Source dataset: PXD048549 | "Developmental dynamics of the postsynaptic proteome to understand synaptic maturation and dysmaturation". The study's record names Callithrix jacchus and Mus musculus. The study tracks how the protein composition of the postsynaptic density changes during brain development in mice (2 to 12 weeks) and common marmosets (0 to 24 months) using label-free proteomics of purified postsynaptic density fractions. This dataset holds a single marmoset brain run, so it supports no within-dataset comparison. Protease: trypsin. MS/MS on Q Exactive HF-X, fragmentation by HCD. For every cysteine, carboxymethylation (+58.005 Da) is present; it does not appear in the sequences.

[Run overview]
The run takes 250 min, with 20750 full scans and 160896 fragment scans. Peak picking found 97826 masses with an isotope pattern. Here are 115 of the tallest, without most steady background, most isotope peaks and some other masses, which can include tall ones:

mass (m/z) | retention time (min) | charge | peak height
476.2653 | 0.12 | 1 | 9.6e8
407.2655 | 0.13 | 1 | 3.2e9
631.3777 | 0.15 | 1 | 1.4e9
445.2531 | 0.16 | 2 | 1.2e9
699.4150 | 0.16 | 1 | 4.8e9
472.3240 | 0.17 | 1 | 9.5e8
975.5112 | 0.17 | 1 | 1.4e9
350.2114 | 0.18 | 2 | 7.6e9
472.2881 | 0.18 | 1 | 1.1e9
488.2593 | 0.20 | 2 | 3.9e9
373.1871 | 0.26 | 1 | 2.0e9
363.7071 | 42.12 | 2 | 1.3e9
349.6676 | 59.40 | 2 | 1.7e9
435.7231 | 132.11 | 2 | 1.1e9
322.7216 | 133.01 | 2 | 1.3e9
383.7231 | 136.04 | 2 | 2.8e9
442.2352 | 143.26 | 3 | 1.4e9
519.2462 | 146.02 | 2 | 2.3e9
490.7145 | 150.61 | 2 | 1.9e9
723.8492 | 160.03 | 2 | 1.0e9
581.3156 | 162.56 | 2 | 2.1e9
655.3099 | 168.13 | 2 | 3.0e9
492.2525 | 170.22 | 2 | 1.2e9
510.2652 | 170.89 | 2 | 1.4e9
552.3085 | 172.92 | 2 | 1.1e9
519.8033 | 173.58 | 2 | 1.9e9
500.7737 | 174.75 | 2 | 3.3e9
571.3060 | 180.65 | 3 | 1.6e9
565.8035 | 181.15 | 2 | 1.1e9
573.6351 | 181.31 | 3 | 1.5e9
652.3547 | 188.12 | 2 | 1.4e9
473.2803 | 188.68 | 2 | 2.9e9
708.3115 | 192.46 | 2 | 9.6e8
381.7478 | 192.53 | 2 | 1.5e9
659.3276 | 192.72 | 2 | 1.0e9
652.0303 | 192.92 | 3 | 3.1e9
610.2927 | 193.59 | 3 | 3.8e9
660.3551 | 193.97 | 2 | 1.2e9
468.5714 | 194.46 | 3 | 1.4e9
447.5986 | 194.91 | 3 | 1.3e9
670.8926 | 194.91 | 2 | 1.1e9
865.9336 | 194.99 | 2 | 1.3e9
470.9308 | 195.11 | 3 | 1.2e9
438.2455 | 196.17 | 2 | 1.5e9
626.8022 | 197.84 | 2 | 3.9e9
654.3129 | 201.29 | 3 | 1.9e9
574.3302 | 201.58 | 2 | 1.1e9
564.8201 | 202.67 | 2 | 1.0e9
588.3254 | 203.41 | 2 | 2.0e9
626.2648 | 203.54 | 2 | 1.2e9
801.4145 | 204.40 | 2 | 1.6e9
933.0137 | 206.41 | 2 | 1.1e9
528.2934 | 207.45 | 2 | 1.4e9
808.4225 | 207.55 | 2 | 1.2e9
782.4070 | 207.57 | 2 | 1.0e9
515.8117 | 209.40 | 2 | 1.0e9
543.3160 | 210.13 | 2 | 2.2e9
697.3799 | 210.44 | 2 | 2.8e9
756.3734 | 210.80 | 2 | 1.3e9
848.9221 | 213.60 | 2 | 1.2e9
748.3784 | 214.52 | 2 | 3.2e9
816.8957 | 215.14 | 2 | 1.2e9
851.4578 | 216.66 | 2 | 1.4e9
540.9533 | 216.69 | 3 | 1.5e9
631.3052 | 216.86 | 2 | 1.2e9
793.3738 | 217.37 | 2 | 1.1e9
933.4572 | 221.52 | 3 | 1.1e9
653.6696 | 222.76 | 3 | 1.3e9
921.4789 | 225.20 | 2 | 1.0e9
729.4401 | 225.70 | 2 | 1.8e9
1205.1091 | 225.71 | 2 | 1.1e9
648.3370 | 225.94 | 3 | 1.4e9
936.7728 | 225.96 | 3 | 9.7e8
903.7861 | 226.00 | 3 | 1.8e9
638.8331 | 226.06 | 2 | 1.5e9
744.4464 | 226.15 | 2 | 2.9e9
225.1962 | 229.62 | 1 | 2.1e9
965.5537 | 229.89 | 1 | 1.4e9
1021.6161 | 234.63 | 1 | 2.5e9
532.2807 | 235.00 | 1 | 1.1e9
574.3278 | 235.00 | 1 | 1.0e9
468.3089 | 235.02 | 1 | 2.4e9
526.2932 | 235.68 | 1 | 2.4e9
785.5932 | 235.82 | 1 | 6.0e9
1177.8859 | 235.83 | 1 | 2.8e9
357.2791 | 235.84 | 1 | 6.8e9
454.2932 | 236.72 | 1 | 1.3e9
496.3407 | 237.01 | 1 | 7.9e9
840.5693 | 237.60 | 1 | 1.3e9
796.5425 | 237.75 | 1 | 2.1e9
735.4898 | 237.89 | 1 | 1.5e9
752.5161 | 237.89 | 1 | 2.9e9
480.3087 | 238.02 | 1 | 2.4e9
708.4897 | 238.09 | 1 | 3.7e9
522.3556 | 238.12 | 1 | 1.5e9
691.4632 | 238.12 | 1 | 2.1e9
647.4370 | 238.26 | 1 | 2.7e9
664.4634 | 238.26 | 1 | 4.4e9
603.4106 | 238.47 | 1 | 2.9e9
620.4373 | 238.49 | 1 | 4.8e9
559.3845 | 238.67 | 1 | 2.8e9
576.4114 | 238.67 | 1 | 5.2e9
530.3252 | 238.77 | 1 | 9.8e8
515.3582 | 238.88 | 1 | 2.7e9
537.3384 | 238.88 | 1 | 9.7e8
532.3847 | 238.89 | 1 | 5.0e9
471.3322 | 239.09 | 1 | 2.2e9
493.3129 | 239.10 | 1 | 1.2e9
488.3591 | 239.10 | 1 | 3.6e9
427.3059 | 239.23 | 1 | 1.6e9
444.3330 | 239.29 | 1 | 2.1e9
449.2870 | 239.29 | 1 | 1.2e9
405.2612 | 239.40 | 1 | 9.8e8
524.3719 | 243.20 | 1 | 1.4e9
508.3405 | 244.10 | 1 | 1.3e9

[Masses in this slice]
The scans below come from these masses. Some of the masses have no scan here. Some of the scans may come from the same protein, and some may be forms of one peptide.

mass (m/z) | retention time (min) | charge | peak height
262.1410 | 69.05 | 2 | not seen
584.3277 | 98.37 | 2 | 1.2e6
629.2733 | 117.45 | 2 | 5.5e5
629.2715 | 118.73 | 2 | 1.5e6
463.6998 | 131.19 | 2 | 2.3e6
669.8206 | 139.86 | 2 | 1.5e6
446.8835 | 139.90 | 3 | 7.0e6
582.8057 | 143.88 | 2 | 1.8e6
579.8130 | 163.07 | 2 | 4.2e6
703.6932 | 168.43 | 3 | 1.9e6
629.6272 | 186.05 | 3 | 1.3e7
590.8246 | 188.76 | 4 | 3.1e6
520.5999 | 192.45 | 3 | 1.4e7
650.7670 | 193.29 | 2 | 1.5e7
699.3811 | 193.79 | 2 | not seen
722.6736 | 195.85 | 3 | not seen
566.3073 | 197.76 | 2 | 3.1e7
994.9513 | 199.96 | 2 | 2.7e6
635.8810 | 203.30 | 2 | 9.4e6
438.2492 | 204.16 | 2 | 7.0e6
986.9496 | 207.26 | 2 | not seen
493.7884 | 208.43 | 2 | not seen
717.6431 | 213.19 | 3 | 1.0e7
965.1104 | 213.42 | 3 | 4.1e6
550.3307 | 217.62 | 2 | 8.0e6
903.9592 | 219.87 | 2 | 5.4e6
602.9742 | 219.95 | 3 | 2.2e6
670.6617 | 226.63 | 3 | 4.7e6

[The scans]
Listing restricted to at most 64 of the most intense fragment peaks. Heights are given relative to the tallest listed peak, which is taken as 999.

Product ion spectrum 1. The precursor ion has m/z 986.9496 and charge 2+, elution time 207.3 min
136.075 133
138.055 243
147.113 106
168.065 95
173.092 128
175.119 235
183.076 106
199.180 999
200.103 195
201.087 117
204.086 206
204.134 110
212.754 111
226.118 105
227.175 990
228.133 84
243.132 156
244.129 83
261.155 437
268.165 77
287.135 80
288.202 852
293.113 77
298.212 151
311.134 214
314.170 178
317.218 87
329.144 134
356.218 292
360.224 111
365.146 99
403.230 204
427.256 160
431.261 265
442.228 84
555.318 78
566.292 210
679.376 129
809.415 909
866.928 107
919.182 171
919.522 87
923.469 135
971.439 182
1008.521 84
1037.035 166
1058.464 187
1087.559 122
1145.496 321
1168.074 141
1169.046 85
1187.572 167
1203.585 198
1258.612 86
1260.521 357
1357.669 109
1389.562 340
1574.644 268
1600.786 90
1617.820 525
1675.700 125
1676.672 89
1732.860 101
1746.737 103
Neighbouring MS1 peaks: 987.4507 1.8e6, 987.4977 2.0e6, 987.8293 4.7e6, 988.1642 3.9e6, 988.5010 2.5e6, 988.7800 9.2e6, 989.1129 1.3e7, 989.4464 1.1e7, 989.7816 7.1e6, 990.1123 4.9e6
Best candidate: LLATGQEDSSCMLYDIR
Match confidence: 0.99
Protein: WD repeat domain 47 (WDR47, A0A5K1V352)
Fragment assignments: y1 (175.119) | y2 (288.202) | y3 (403.230) | y4 (566.292) | y5 (679.376) | y7 (971.439) | y8 (1058.464) | y9 (1145.496) | y10 (1260.521) | y11 (1389.562) | y13 (1574.644) | y14 (1675.700) | y15 (1746.737) | b2 (227.175) | b3 (298.212) | a2 (199.180) | int AT (173.092) | int TGQ (287.135) | imm Y (136.075)

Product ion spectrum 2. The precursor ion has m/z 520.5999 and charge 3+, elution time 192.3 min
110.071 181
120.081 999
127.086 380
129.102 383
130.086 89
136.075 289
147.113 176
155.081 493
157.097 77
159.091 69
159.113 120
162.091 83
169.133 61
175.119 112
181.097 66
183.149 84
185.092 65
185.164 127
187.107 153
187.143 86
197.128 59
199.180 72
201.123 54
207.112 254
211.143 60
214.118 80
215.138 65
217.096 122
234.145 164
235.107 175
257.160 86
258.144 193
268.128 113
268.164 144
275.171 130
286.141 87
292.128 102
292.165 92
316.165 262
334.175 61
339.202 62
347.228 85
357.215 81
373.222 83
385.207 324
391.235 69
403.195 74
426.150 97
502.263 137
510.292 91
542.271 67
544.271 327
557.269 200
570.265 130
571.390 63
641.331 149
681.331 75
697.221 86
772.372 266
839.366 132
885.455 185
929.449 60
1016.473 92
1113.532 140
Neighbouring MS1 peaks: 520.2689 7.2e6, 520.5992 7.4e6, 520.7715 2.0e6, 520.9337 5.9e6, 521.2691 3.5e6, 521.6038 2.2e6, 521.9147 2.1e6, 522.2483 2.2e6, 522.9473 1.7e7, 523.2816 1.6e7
Best candidate: FSVLPSTFHPGDQK
Match confidence: 0.99
Protein: Receptor-type tyrosine-protein phosphatase S (PTPRS, U3DTQ6)
Fragment assignments: y1 (147.113) | y2 (275.171) | y5 (544.271) | y6 (681.331) | y8 (929.449) | y9 (1016.473) | y10 (1113.532) | y10(2+) (557.269) | b2 (235.107) | b3 (334.175) | y1-H2O (129.102) | y1-NH3 (130.086) | y2-H2O (257.160) | y2-NH3 (258.144) | b2-H2O (217.096) | b3-H2O (316.165) | a2 (207.112) | int PST-H2O (268.128) | int PST (286.141) | int PSTFH (570.265) | imm H (110.071) | imm F (120.081)

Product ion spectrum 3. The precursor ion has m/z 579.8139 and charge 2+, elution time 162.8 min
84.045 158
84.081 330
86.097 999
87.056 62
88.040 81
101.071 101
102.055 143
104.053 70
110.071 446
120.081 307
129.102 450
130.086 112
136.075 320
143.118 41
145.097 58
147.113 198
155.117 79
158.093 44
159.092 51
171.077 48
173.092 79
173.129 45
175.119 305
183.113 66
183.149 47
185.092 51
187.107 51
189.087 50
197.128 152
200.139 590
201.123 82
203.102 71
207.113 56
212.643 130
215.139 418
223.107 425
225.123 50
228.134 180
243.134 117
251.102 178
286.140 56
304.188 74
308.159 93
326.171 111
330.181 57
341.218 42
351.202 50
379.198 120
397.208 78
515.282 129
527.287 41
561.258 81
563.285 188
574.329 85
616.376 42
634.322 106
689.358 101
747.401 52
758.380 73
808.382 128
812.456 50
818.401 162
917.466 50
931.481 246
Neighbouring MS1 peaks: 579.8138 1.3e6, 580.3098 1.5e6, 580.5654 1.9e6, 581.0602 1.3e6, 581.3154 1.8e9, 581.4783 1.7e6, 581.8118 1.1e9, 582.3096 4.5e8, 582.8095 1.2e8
Best candidate: NILEDTQAVR
Match confidence: 0.90
Protein: WD repeat domain 47 (WDR47, A0A5K1V352)
Fragment assignments: y1 (175.119) | y5 (574.329) | y6 (689.358) | y7 (818.401) | y8 (931.481) | b2 (228.134) | b3 (341.218) | y1-NH3 (158.093) | a1 (87.056) | a2 (200.139) | imm E-H2O (84.045) | imm L/I (86.097) | imm D (88.040) | imm Q (101.071) | imm E (102.055)

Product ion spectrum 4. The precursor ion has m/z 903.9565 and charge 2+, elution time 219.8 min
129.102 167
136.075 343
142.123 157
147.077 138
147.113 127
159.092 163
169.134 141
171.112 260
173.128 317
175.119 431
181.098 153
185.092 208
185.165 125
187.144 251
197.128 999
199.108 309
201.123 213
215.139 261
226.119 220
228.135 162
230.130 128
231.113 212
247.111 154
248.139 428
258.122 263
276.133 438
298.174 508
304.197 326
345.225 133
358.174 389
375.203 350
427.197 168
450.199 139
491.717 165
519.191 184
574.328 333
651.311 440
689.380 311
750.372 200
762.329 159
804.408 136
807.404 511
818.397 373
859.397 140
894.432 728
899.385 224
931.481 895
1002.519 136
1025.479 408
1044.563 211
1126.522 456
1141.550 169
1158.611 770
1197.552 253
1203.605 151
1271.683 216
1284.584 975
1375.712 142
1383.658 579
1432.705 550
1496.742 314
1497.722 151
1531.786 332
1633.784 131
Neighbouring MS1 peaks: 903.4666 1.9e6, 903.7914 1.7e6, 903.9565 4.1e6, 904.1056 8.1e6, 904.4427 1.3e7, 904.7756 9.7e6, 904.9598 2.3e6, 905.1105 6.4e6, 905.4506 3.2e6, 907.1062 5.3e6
Against scan 3, the neutral mass is about 648.29 Da heavier. Recurring here: scan 3's y1, y5, y7 and y8.
Best candidate: QFVCINILEDTQAVR
Match confidence: 0.99
Protein: WD repeat domain 47 (WDR47, A0A5K1V352)
Fragment assignments: y1 (175.119) | y3 (345.225) | y5 (574.328) | y7 (818.397) | y8 (931.481) | y9 (1044.563) | y10 (1158.611) | y11 (1271.683) | y12 (1432.705) | y13 (1531.786) | b2 (276.133) | b3 (375.203) | b2-H2O (258.122) | b3-NH3 (358.174) | b4-NH3 (519.191) | b7-NH3 (859.397) | a2 (248.139)

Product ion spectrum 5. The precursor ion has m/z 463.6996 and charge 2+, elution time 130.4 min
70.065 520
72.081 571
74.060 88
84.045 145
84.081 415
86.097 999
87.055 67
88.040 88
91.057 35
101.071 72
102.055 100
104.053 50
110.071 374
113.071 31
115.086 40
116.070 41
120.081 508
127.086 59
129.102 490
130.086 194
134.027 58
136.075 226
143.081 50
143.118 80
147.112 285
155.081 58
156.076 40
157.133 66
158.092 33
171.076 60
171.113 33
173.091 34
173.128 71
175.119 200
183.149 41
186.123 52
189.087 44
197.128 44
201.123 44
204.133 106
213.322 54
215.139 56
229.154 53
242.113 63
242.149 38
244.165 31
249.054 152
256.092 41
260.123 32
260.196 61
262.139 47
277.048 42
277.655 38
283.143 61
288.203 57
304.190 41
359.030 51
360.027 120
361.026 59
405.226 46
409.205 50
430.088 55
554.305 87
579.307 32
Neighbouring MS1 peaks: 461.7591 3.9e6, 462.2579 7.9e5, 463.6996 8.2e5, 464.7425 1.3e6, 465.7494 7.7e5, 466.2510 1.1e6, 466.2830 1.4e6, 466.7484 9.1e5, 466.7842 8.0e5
Best candidate: DCAAVFDK
Match confidence: 0.98
Protein: BTB/POZ domain-containing protein 17 (BTBD17, U3EVB2)
Fragment assignments: y1 (147.112) | y2 (262.139) | y3 (409.205) | y5 (579.307) | b2 (277.048) | y1-H2O (129.102) | y1-NH3 (130.086) | a1 (88.040) | a2 (249.054) | int AAV (242.149) | imm V (72.081) | imm K-NH3 (84.081) | imm F (120.081)

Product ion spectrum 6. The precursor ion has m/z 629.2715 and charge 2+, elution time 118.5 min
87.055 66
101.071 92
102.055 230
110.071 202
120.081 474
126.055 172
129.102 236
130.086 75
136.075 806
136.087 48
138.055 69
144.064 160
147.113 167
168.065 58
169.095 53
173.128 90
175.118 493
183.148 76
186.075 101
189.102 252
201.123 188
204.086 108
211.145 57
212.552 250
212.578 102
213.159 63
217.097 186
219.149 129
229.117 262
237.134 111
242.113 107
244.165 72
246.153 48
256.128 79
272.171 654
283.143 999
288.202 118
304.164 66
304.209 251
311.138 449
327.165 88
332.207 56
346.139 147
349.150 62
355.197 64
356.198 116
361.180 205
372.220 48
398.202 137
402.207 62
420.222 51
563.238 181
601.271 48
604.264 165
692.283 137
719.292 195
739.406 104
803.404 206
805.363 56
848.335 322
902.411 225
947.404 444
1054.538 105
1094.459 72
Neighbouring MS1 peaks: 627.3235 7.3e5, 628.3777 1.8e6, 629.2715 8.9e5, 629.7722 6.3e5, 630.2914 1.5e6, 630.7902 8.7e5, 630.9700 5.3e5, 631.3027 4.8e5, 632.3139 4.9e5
Best candidate: YFVEDQDGER
Match confidence: 0.99
Protein: KIAA1549 (KIAA1549, F7EU43)
Fragment assignments: y1 (175.118) | y2 (304.164) | y3 (361.180) | y5 (604.264) | y6 (719.292) | y7 (848.335) | y8 (947.404) | b2 (311.138) | a2 (283.143) | int VE-CO (201.123) | int VE (229.117) | imm Q (101.071) | imm E (102.055) | imm F (120.081) | imm Y (136.075)

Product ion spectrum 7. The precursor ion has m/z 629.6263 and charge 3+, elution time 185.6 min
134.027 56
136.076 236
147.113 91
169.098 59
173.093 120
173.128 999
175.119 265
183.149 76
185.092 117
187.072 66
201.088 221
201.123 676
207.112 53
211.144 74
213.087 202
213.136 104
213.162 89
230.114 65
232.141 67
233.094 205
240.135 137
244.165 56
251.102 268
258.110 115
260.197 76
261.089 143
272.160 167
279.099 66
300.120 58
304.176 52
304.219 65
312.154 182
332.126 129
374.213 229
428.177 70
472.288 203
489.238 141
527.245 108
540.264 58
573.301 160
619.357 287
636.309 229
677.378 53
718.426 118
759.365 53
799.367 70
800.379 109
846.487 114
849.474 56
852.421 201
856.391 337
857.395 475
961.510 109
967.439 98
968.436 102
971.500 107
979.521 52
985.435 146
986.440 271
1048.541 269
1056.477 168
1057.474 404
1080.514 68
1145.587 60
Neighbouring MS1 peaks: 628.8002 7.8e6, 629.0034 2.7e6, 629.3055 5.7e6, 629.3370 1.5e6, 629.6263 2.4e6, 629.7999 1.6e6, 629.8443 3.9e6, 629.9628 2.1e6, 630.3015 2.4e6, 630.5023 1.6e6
Best candidate: VCAYPDVIDPSAHDTPK as its M+1 isotope
Match confidence: 0.75
Protein: WD repeat domain 47 (WDR47, A0A5K1V352), if the peptide is right
Fragment assignments: y1 (147.113) | y2 (244.165) | y8 (852.421) | y9 (967.439) | y10 (1080.514) | b2 (261.089) | b3 (332.126) | a2 (233.094) | imm Y (136.076) | y9 iso1 (968.436)

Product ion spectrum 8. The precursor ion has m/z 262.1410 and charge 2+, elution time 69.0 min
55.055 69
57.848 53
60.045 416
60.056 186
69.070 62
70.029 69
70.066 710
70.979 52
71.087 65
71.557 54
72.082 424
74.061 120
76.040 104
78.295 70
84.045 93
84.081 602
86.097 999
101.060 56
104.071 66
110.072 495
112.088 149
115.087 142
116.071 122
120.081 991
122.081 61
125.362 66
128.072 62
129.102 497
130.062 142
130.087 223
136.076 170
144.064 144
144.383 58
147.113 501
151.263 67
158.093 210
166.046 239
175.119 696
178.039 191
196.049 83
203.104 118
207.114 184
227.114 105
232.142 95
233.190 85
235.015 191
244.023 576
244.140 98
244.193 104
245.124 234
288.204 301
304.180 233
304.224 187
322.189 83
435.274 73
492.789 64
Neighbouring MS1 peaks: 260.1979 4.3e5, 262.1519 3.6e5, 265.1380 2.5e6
Best candidate: none found

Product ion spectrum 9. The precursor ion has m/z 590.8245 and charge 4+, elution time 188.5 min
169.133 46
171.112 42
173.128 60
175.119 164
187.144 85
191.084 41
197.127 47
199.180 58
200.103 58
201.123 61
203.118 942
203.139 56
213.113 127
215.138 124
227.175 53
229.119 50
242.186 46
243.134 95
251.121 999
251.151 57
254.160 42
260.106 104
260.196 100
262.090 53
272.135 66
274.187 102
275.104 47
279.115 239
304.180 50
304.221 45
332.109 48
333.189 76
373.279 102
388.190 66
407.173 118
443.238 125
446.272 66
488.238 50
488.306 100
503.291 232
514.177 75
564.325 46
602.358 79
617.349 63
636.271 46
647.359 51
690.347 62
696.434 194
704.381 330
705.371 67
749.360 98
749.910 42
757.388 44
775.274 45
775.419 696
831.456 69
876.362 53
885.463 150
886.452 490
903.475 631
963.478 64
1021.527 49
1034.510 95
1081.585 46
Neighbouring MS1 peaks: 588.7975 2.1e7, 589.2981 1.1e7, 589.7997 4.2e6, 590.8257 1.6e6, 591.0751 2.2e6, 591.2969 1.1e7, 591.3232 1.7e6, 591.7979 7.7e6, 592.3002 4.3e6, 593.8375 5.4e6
Best candidate: PRPVGGTTGSQIQHLTQVGIASR
Match confidence: 0.90
Protein: KIAA1549 (KIAA1549, F7EU43)
Fragment assignments: y1 (175.119) | y3 (333.189) | y4 (446.272) | y5 (503.291) | y6 (602.358) | y8 (831.456) | b2 (254.160) | b6 (564.325) | b7-H2O (647.359)

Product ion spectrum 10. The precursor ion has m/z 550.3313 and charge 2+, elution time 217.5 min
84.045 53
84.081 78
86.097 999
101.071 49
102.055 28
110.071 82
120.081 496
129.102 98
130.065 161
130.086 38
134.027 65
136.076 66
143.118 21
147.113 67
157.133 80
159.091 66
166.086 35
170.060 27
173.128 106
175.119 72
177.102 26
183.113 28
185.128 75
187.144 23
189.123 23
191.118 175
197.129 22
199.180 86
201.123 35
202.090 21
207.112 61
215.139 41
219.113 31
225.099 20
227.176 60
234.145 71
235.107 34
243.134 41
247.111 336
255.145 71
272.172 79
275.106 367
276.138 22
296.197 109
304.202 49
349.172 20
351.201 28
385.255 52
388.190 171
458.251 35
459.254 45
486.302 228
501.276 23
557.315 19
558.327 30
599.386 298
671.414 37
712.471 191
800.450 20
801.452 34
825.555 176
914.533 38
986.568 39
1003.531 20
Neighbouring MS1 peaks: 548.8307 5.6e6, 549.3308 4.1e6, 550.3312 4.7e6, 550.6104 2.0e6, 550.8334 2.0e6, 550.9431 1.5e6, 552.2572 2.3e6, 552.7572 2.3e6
Best candidate: LCLLLTLPR
Match confidence: 0.99
Protein: WD repeat domain 47 (WDR47, A0A5K1V352)
Fragment assignments: y1 (175.119) | y2 (272.172) | y3 (385.255) | y4 (486.302) | y5 (599.386) | y6 (712.471) | y7 (825.555) | y8 (986.568) | b2 (275.106) | b3 (388.190) | b4 (501.276) | y2-NH3 (255.145) | a2 (247.111) | int LT-CO (187.144) | int LT-H2O (197.129) | int LL-CO (199.180) | int LT (215.139) | int LL (227.176) | imm L/I (86.097)

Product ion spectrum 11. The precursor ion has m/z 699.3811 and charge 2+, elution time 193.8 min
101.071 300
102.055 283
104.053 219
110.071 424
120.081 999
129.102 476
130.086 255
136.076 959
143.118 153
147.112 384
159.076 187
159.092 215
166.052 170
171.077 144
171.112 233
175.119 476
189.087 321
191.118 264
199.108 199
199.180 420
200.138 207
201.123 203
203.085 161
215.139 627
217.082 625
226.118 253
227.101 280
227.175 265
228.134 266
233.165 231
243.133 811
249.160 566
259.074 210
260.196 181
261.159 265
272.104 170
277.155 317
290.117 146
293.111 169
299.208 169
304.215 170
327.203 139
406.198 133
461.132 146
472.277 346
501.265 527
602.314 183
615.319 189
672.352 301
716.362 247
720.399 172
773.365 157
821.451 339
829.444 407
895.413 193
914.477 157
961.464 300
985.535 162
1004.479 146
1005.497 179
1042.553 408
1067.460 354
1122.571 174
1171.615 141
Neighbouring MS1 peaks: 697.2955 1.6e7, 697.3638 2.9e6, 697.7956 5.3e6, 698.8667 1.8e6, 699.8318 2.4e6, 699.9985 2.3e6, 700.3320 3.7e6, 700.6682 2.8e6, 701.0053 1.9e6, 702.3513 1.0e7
Best candidate: LELGGVLNTPQEK
Match confidence: 0.90
Protein: Bardet-Biedl syndrome 7 protein homolog (BBS7, F7HY94)
Fragment assignments: y1 (147.112) | y4 (501.265) | y5 (602.314) | y6 (716.362) | y7 (829.444) | y9 (985.535) | y10 (1042.553) | b2 (243.133) | y1-H2O (129.102) | y1-NH3 (130.086) | a2 (215.139) | int LGG (228.134) | int VLN (327.203) | imm Q (101.071) | imm E (102.055)

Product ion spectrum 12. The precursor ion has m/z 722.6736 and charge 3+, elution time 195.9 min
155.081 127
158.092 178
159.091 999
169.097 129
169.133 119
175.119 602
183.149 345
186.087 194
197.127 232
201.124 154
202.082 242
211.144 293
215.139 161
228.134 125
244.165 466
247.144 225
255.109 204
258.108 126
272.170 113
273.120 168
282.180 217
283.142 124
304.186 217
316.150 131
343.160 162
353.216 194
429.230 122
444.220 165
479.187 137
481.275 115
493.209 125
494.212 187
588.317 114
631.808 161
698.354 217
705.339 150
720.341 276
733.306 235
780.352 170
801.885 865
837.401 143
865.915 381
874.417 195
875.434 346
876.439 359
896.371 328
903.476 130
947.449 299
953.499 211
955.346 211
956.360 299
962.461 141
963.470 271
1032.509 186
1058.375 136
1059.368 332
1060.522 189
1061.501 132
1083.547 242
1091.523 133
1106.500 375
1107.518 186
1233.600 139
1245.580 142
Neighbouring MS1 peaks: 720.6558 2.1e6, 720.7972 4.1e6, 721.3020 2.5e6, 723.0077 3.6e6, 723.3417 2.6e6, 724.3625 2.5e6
Best candidate: GSQYGAPGWPLYGEDEAGRR
Match confidence: 0.90
Protein: KIAA1549 (KIAA1549, F7EU43)
Fragment assignments: y1 (175.119) | y5 (588.317) | y11(2+) (631.808) | y14(2+) (801.885) | y15(2+) (837.401) | y16(2+) (865.915) | y17(2+) (947.449) | b3 (273.120) | b5 (493.209) | y1-NH3 (158.092) | y11-NH3 (1245.580) | b3-H2O (255.109) | int EAG (258.108) | int GAPG (283.142) | imm W (159.091)

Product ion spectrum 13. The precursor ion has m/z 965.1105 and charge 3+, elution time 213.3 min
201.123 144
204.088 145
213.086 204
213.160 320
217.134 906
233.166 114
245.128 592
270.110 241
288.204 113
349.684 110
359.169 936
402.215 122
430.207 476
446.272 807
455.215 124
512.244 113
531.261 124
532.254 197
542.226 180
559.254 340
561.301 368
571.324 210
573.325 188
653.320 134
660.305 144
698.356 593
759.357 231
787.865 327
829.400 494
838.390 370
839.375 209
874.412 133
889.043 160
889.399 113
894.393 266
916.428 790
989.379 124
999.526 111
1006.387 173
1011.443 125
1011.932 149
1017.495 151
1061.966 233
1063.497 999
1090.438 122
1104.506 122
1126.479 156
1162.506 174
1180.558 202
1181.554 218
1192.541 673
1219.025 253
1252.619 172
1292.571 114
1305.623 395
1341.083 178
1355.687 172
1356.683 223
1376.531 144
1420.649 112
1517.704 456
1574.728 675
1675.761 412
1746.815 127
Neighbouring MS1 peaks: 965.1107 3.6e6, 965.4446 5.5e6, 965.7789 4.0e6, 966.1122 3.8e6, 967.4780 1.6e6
Best candidate: VLPFNAETCNATGPDLEFSMHDGTIR
Match confidence: 0.99
Protein: WD repeat domain 47 (WDR47, A0A5K1V352)
Fragment assignments: y2 (288.204) | y4 (446.272) | y5 (561.301) | y6 (698.356) | y6(2+) (349.684) | y7 (829.400) | y8 (916.428) | y9 (1063.497) | y9(2+) (532.254) | y10 (1192.541) | y11 (1305.623) | y11(2+) (653.320) | y12 (1420.649) | y13 (1517.704) | y13(2+) (759.357) | y14 (1574.728) | y14(2+) (787.865) | y15 (1675.761) | y15(2+) (838.390) | y16 (1746.815) | y18(2+) (1011.443) | y19(2+) (1061.966) | y20(2+) (1126.479) | y22(2+) (1219.025) | y23(2+) (1292.571) | y24(2+) (1341.083) | y24(3+) (894.393) | b2 (213.160) | b5 (571.324) | int PD (213.086) | int PF-CO (217.134) | int PF (245.128) | int GPD (270.110) | int PFN (359.169) | int PFNA (430.207) | int PDLE (455.215) | int PFNAE (559.254)

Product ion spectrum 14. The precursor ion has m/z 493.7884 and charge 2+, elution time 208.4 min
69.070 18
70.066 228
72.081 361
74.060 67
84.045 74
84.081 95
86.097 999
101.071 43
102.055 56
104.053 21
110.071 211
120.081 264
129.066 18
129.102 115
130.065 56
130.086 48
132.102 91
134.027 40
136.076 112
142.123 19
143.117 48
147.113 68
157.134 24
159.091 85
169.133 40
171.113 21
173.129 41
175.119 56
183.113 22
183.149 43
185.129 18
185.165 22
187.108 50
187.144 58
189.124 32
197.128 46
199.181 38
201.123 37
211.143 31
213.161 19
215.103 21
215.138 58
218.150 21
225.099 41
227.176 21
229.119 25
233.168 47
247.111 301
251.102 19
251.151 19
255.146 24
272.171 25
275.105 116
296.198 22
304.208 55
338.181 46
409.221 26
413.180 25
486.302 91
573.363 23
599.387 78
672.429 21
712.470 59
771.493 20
Relative to scan 10, the neutral mass is about 113.09 Da lighter. The peaks in common include that scan's y1, y2, y4, y5 and y6. Shifted by that mass: that scan's b3 to 275.105 (b2 here).
Best candidate: CLLLTLPR
Match confidence: 0.65
Protein: WD repeat domain 47 (WDR47, A0A5K1V352), if the peptide is right
Fragment assignments: y1 (175.119) | y2 (272.171) | y4 (486.302) | y5 (599.387) | y6 (712.470) | b2 (275.105) | y2-NH3 (255.146) | a1 (134.027) | a2 (247.111) | int LP-CO (183.149) | int LT-CO (187.144) | int LT-H2O (197.128) | int LL-CO (199.181) | int LP (211.143) | int LT (215.138) | int LL (227.176) | imm P (70.066) | imm T (74.060) | imm L/I (86.097)

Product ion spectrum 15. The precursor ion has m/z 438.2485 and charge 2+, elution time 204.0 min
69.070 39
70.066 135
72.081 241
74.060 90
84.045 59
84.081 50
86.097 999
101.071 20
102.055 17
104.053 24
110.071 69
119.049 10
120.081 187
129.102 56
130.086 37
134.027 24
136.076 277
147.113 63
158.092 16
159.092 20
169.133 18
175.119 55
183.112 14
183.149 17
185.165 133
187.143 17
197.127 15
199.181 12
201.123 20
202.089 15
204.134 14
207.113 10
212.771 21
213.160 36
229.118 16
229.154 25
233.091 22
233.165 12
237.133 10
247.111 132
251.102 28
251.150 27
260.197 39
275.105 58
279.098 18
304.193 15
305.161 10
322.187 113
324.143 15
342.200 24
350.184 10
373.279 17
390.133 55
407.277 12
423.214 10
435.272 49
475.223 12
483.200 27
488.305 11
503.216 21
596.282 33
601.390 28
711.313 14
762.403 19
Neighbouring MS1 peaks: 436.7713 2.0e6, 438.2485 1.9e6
Best candidate: ICLDILK
Match confidence: 0.50
Other possibilities: ICLDIIK (0.50)
Leucine and isoleucine cannot be told apart here.
Protein: Ubiquitin-conjugating enzyme E2 N (Ube2n, P61089, Mus musculus) (or a close relative)
Fragment assignments (first sequence): y1 (147.113) | y2 (260.197) | y3 (373.279) | y4 (488.305) | y5 (601.390) | y6 (762.403) | b2 (275.105) | b4 (503.216) | y1-H2O (129.102) | y1-NH3 (130.086) | a2 (247.111) | a4 (475.223) | int LDI (342.200) | int CLD (390.133) | imm K-NH3 (84.081) | imm L/I (86.097)

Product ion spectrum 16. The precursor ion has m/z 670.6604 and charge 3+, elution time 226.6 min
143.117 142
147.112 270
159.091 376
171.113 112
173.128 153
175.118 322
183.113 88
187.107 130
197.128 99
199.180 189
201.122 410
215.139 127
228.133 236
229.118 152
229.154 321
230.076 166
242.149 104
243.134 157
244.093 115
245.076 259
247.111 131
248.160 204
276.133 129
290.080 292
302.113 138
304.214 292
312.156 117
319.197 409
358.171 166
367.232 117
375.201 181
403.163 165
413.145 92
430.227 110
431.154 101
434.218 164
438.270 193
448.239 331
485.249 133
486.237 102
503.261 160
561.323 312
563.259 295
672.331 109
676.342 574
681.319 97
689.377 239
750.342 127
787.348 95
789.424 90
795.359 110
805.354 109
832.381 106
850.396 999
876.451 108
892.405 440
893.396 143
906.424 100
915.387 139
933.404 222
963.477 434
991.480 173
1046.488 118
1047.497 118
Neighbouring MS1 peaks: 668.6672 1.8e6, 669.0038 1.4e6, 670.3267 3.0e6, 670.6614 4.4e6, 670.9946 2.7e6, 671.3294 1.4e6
Best candidate: QFVQWDELLCQLEATK as its M+1 isotope
Match confidence: 0.99
Protein: Dynactin subunit 3 (DCTN3, F6WBC9)
Fragment assignments: y1 (147.112) | y2 (248.160) | y3 (319.197) | y4 (448.239) | y5 (561.323) | y6 (689.377) | y7 (850.396) | y8 (963.477) | b2 (276.133) | b3 (375.201) | b4 (503.261) | b7 (933.404) | b8 (1046.488) | y4-H2O (430.227) | y7-H2O (832.381) | b3-NH3 (358.171) | b4-H2O (485.249) | b4-NH3 (486.237) | b7-H2O (915.387) | int EL-CO (215.139) | int VQ (228.133) | int QL (242.149) | int EL (243.134) | int DE (245.076) | int CQ (290.080) | int WD (302.113) | int LCQ (403.163) | int WDE-H2O (413.145) | int WDE (431.154) | imm W (159.091) | b8 iso1 (1047.497)

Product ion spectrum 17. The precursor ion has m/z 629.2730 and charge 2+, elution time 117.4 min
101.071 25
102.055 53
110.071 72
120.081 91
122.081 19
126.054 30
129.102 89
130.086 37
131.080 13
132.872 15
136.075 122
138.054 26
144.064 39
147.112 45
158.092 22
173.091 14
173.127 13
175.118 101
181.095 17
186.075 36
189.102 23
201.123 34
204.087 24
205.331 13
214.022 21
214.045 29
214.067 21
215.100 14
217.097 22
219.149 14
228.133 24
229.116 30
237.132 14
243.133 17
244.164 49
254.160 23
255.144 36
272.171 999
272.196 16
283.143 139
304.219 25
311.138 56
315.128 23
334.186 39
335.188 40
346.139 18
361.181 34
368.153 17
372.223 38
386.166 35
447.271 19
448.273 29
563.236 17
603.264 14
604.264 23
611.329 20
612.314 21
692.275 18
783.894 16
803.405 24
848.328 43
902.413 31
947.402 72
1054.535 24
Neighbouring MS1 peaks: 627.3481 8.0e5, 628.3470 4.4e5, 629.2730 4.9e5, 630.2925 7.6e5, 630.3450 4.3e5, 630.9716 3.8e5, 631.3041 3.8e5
The same precursor as scan 6. Shared peaks include scan 6's b2, y1, y3, y5, y7 and y8.
Best candidate: YFVEDQDGER
Match confidence: 0.75
Protein: KIAA1549 (KIAA1549, F7EU43), if the peptide is right
Fragment assignments: y1 (175.118) | y3 (361.181) | y5 (604.264) | y7 (848.328) | y8 (947.402) | b2 (311.138) | y1-NH3 (158.092) | a2 (283.143) | imm Q (101.071) | imm E (102.055) | imm F (120.081) | imm Y (136.075)

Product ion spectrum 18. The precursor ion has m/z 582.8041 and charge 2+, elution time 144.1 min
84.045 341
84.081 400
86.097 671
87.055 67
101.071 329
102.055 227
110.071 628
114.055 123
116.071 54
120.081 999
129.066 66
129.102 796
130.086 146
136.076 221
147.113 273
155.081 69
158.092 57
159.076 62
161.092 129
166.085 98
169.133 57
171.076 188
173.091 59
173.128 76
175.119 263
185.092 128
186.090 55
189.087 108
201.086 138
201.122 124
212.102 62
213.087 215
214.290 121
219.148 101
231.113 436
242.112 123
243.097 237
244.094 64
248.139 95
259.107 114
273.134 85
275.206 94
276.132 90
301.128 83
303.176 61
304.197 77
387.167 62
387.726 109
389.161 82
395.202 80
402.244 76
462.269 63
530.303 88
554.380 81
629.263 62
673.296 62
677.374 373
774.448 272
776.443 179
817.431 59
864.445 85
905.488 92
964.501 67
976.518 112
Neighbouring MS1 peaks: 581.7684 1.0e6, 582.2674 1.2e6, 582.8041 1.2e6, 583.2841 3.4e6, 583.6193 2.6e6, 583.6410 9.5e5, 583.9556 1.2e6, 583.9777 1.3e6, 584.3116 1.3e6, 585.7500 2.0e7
Best candidate: TSAEVFQVQR
Match confidence: 0.99
Protein: Ankyrin repeat domain 24 (ANKRD24, F6Z404)
Fragment assignments: y1 (175.119) | y2 (303.176) | y3 (402.244) | y4 (530.303) | y5 (677.374) | y6 (776.443) | y7 (905.488) | y8 (976.518) | b2 (189.087) | b4 (389.161) | y1-NH3 (158.092) | b2-H2O (171.076) | b3-H2O (242.112) | a2 (161.092) | imm E-H2O (84.045) | imm Q (101.071) | imm E (102.055) | imm F (120.081)

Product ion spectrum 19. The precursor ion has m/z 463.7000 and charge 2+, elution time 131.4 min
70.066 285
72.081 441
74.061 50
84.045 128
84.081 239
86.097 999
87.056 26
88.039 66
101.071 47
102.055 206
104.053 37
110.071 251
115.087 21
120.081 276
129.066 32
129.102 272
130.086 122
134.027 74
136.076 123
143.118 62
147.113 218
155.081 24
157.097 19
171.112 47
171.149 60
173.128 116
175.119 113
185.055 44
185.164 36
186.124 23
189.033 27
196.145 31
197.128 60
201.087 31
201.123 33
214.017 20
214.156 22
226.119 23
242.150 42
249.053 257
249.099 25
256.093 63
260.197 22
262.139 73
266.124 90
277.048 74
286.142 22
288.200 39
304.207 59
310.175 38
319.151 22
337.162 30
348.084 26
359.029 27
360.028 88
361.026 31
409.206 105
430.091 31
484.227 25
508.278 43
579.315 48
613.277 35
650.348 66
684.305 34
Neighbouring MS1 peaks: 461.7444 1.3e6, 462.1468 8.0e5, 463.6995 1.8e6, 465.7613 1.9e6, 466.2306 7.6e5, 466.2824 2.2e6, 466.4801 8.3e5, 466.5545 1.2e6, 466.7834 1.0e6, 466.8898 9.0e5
The same precursor as scan 5. Shared peaks include that scan's b2, y1, y2, y3 and y5.
Best candidate: DCAAVFDK
Match confidence: 0.99
Protein: BTB/POZ domain-containing protein 17 (BTBD17, U3EVB2)
Fragment assignments: y1 (147.113) | y2 (262.139) | y3 (409.206) | y4 (508.278) | y5 (579.315) | y6 (650.348) | b2 (277.048) | b3 (348.084) | y1-H2O (129.102) | y1-NH3 (130.086) | a1 (88.039) | a2 (249.053) | int AAV (242.150) | imm V (72.081) | imm K-NH3 (84.081) | imm F (120.081)

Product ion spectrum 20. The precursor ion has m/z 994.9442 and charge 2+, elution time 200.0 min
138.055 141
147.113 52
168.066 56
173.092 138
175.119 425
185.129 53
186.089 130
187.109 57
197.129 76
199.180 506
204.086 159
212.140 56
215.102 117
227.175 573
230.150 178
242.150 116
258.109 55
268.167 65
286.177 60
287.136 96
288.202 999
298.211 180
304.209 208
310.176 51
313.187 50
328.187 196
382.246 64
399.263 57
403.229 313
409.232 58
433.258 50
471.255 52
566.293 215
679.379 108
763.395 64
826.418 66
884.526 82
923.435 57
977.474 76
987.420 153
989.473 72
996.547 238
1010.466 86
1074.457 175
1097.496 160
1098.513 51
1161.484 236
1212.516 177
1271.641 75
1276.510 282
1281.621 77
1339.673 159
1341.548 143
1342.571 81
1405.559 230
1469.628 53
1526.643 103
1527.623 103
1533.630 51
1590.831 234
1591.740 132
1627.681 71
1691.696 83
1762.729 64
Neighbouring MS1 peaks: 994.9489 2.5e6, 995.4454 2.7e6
Compared with scan 1, the neutral mass is about 15.99 Da heavier. Shared peaks include that scan's b2, b3, y1, y2, y3, y4 and y5. Shifted by that mass: that scan's y7 to 987.420, y8 to 1074.457, y9 to 1161.484, y10 to 1276.510, y11 to 1405.559.
Best candidate: LLATGQEDSSCM[+15.9949]LYDIR
Match confidence: 0.90
Protein: WD repeat domain 47 (WDR47, A0A5K1V352)
Fragment assignments: y1 (175.119) | y2 (288.202) | y3 (403.229) | y4 (566.293) | y5 (679.379) | y6 (826.418) | y7 (987.420) | y8 (1074.457) | y9 (1161.484) | y10 (1276.510) | y11 (1405.559) | y12 (1533.630) | y14 (1691.696) | y15 (1762.729) | b2 (227.175) | b3 (298.211) | b4 (399.263) | y9-CH4SO (1097.496) | y10-CH4SO (1212.516) | y13-CH4SO (1526.643) | y14-CH4SO (1627.681) | a2 (199.180) | int AT (173.092) | int LA (185.129) | int QE (258.109) | int LAT-H2O (268.167) | int LAT (286.177) | int TGQ (287.136)

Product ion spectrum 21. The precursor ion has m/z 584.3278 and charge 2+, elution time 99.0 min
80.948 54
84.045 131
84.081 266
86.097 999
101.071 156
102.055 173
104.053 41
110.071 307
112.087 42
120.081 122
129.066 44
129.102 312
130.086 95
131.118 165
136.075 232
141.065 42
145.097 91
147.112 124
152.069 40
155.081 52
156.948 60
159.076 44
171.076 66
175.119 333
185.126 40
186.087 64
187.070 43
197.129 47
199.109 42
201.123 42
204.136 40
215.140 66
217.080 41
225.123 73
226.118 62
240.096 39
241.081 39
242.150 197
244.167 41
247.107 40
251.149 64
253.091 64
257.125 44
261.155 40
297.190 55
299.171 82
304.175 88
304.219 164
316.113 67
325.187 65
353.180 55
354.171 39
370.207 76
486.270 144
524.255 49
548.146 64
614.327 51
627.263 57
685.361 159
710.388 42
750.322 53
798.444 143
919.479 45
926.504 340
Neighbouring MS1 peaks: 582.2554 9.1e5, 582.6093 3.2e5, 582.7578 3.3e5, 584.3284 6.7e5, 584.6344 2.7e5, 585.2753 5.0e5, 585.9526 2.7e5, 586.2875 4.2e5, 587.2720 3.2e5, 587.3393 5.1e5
Best candidate: IQGAIAQPVDR
Match confidence: 0.99
Protein: KIAA1549 (KIAA1549, F7EU43)
Fragment assignments: y1 (175.119) | y4 (486.270) | y5 (614.327) | y6 (685.361) | y7 (798.444) | y9 (926.504) | b2 (242.150) | b3 (299.171) | b4 (370.207) | b2-NH3 (225.123) | b4-NH3 (353.180) | int QGA (257.125) | int QPV (325.187) | imm Q-NH3 (84.045) | imm L/I (86.097) | imm Q (101.071) | imm R-NH3 (112.087)

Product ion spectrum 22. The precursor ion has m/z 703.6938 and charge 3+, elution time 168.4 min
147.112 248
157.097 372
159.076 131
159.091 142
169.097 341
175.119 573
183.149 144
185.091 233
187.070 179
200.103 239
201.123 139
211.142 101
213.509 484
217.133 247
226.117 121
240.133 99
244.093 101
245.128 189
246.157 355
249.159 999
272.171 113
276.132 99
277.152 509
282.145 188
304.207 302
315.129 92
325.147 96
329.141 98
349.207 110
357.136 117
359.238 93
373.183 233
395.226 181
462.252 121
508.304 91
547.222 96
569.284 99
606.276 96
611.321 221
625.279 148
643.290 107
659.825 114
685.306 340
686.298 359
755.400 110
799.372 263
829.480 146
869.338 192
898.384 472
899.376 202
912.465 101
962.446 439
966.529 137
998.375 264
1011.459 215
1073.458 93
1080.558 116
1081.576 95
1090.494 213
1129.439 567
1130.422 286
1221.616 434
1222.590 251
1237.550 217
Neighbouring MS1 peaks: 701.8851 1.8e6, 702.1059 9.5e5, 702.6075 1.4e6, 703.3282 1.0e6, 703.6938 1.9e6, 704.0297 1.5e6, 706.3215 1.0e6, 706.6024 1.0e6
Best candidate: ADVGGEAAGTSINHSQVVLQR
Match confidence: 0.80
Protein: BTB/POZ domain-containing protein 17 (BTBD17, U3EVB2), if the peptide is right
Fragment assignments: y1 (175.119) | y7 (829.480) | y8 (966.529) | y14(2+) (755.400) | y18(2+) (912.465) | b2 (187.070) | b4-H2O (325.147) | b11-H2O (898.384) | b12-H2O (1011.459) | a2 (159.076)

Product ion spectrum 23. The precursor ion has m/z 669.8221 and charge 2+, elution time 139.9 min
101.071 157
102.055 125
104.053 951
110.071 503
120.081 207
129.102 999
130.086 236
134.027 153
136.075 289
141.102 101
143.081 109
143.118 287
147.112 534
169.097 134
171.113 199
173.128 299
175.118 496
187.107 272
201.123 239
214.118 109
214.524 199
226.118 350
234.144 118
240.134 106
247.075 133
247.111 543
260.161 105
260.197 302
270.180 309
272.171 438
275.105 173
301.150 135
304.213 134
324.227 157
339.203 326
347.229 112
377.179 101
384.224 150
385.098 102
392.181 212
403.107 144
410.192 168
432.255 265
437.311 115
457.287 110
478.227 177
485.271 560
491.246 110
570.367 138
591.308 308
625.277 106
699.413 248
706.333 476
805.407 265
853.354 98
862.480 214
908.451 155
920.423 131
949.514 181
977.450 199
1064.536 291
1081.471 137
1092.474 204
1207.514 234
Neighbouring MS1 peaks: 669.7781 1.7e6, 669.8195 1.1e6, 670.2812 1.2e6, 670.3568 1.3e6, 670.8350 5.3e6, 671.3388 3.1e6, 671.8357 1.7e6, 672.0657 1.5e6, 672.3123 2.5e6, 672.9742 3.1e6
Best candidate: LCDSYEIRPGK
Match confidence: 0.99
Protein: Heterogeneous nuclear ribonucleoprotein R isoform 2 (HNRNPR, U3FR96)
Fragment assignments: y1 (147.112) | y4 (457.287) | y5 (570.367) | y6 (699.413) | y7 (862.480) | y8 (949.514) | y9 (1064.536) | b2 (275.105) | y1-H2O (129.102) | y1-NH3 (130.086) | y2-NH3 (187.107) | a2 (247.111) | imm E (102.055) | imm Y (136.075)

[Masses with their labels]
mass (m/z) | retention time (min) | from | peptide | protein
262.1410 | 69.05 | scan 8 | no label | -
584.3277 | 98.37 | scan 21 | IQGAIAQPVDR | KIAA1549 (F7EU43)
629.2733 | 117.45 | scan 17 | YFVEDQDGER (uncertain) | KIAA1549 (F7EU43), if the peptide is right
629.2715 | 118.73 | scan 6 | YFVEDQDGER | KIAA1549 (F7EU43)
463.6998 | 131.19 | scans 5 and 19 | DCAAVFDK | BTBD17
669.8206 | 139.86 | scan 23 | LCDSYEIRPGK | HNRNPR
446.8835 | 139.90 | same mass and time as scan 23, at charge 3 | LCDSYEIRPGK | HNRNPR
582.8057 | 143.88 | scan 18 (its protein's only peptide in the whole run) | TSAEVFQVQR | ANKRD24 (rests on one peptide)
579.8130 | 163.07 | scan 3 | NILEDTQAVR | WDR47
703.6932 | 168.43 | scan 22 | ADVGGEAAGTSINHSQVVLQR (uncertain) | BTBD17, if the peptide is right
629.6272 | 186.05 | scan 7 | VCAYPDVIDPSAHDTPK as its M+1 isotope (uncertain) | WDR47, if the peptide is right
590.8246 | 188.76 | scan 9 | PRPVGGTTGSQIQHLTQVGIASR | KIAA1549 (F7EU43)
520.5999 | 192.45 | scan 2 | FSVLPSTFHPGDQK | PTPRS
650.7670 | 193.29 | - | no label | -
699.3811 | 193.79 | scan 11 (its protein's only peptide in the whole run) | LELGGVLNTPQEK | BBS7 (rests on one peptide)
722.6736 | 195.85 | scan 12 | GSQYGAPGWPLYGEDEAGRR | KIAA1549 (F7EU43)
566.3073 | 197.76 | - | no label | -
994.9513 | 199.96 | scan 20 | LLATGQEDSSCM[+15.9949]LYDIR | WDR47
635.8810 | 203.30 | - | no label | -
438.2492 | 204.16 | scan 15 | ICLDILK (I or L uncertain) | Ube2n (or a close relative)
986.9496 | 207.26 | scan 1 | LLATGQEDSSCMLYDIR | WDR47
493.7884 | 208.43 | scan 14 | CLLLTLPR (uncertain) | WDR47, if the peptide is right
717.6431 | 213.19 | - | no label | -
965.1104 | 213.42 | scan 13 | VLPFNAETCNATGPDLEFSMHDGTIR | WDR47
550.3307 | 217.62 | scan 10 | LCLLLTLPR | WDR47
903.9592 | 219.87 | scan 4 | QFVCINILEDTQAVR | WDR47
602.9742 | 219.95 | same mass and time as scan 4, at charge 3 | QFVCINILEDTQAVR | WDR47
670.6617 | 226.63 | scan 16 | QFVQWDELLCQLEATK as its M+1 isotope | DCTN3

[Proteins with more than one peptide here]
- Scans 1, 3, 4, 10, 13 and 20: 5 peptides of WD repeat domain 47 (WDR47, A0A5K1V352). These scans cover residues 182-190, 641-655, 732-757 and 859-875 of its 964 residues. Scans 7 and 14 may belong here too.
- Scans 6, 9, 12 and 21: 4 peptides of KIAA1549 (KIAA1549, F7EU43). These scans cover residues 1238-1247, 1273-1283, 1807-1829 and 1842-1861 of its 1947 residues. Scan 17 may belong here too.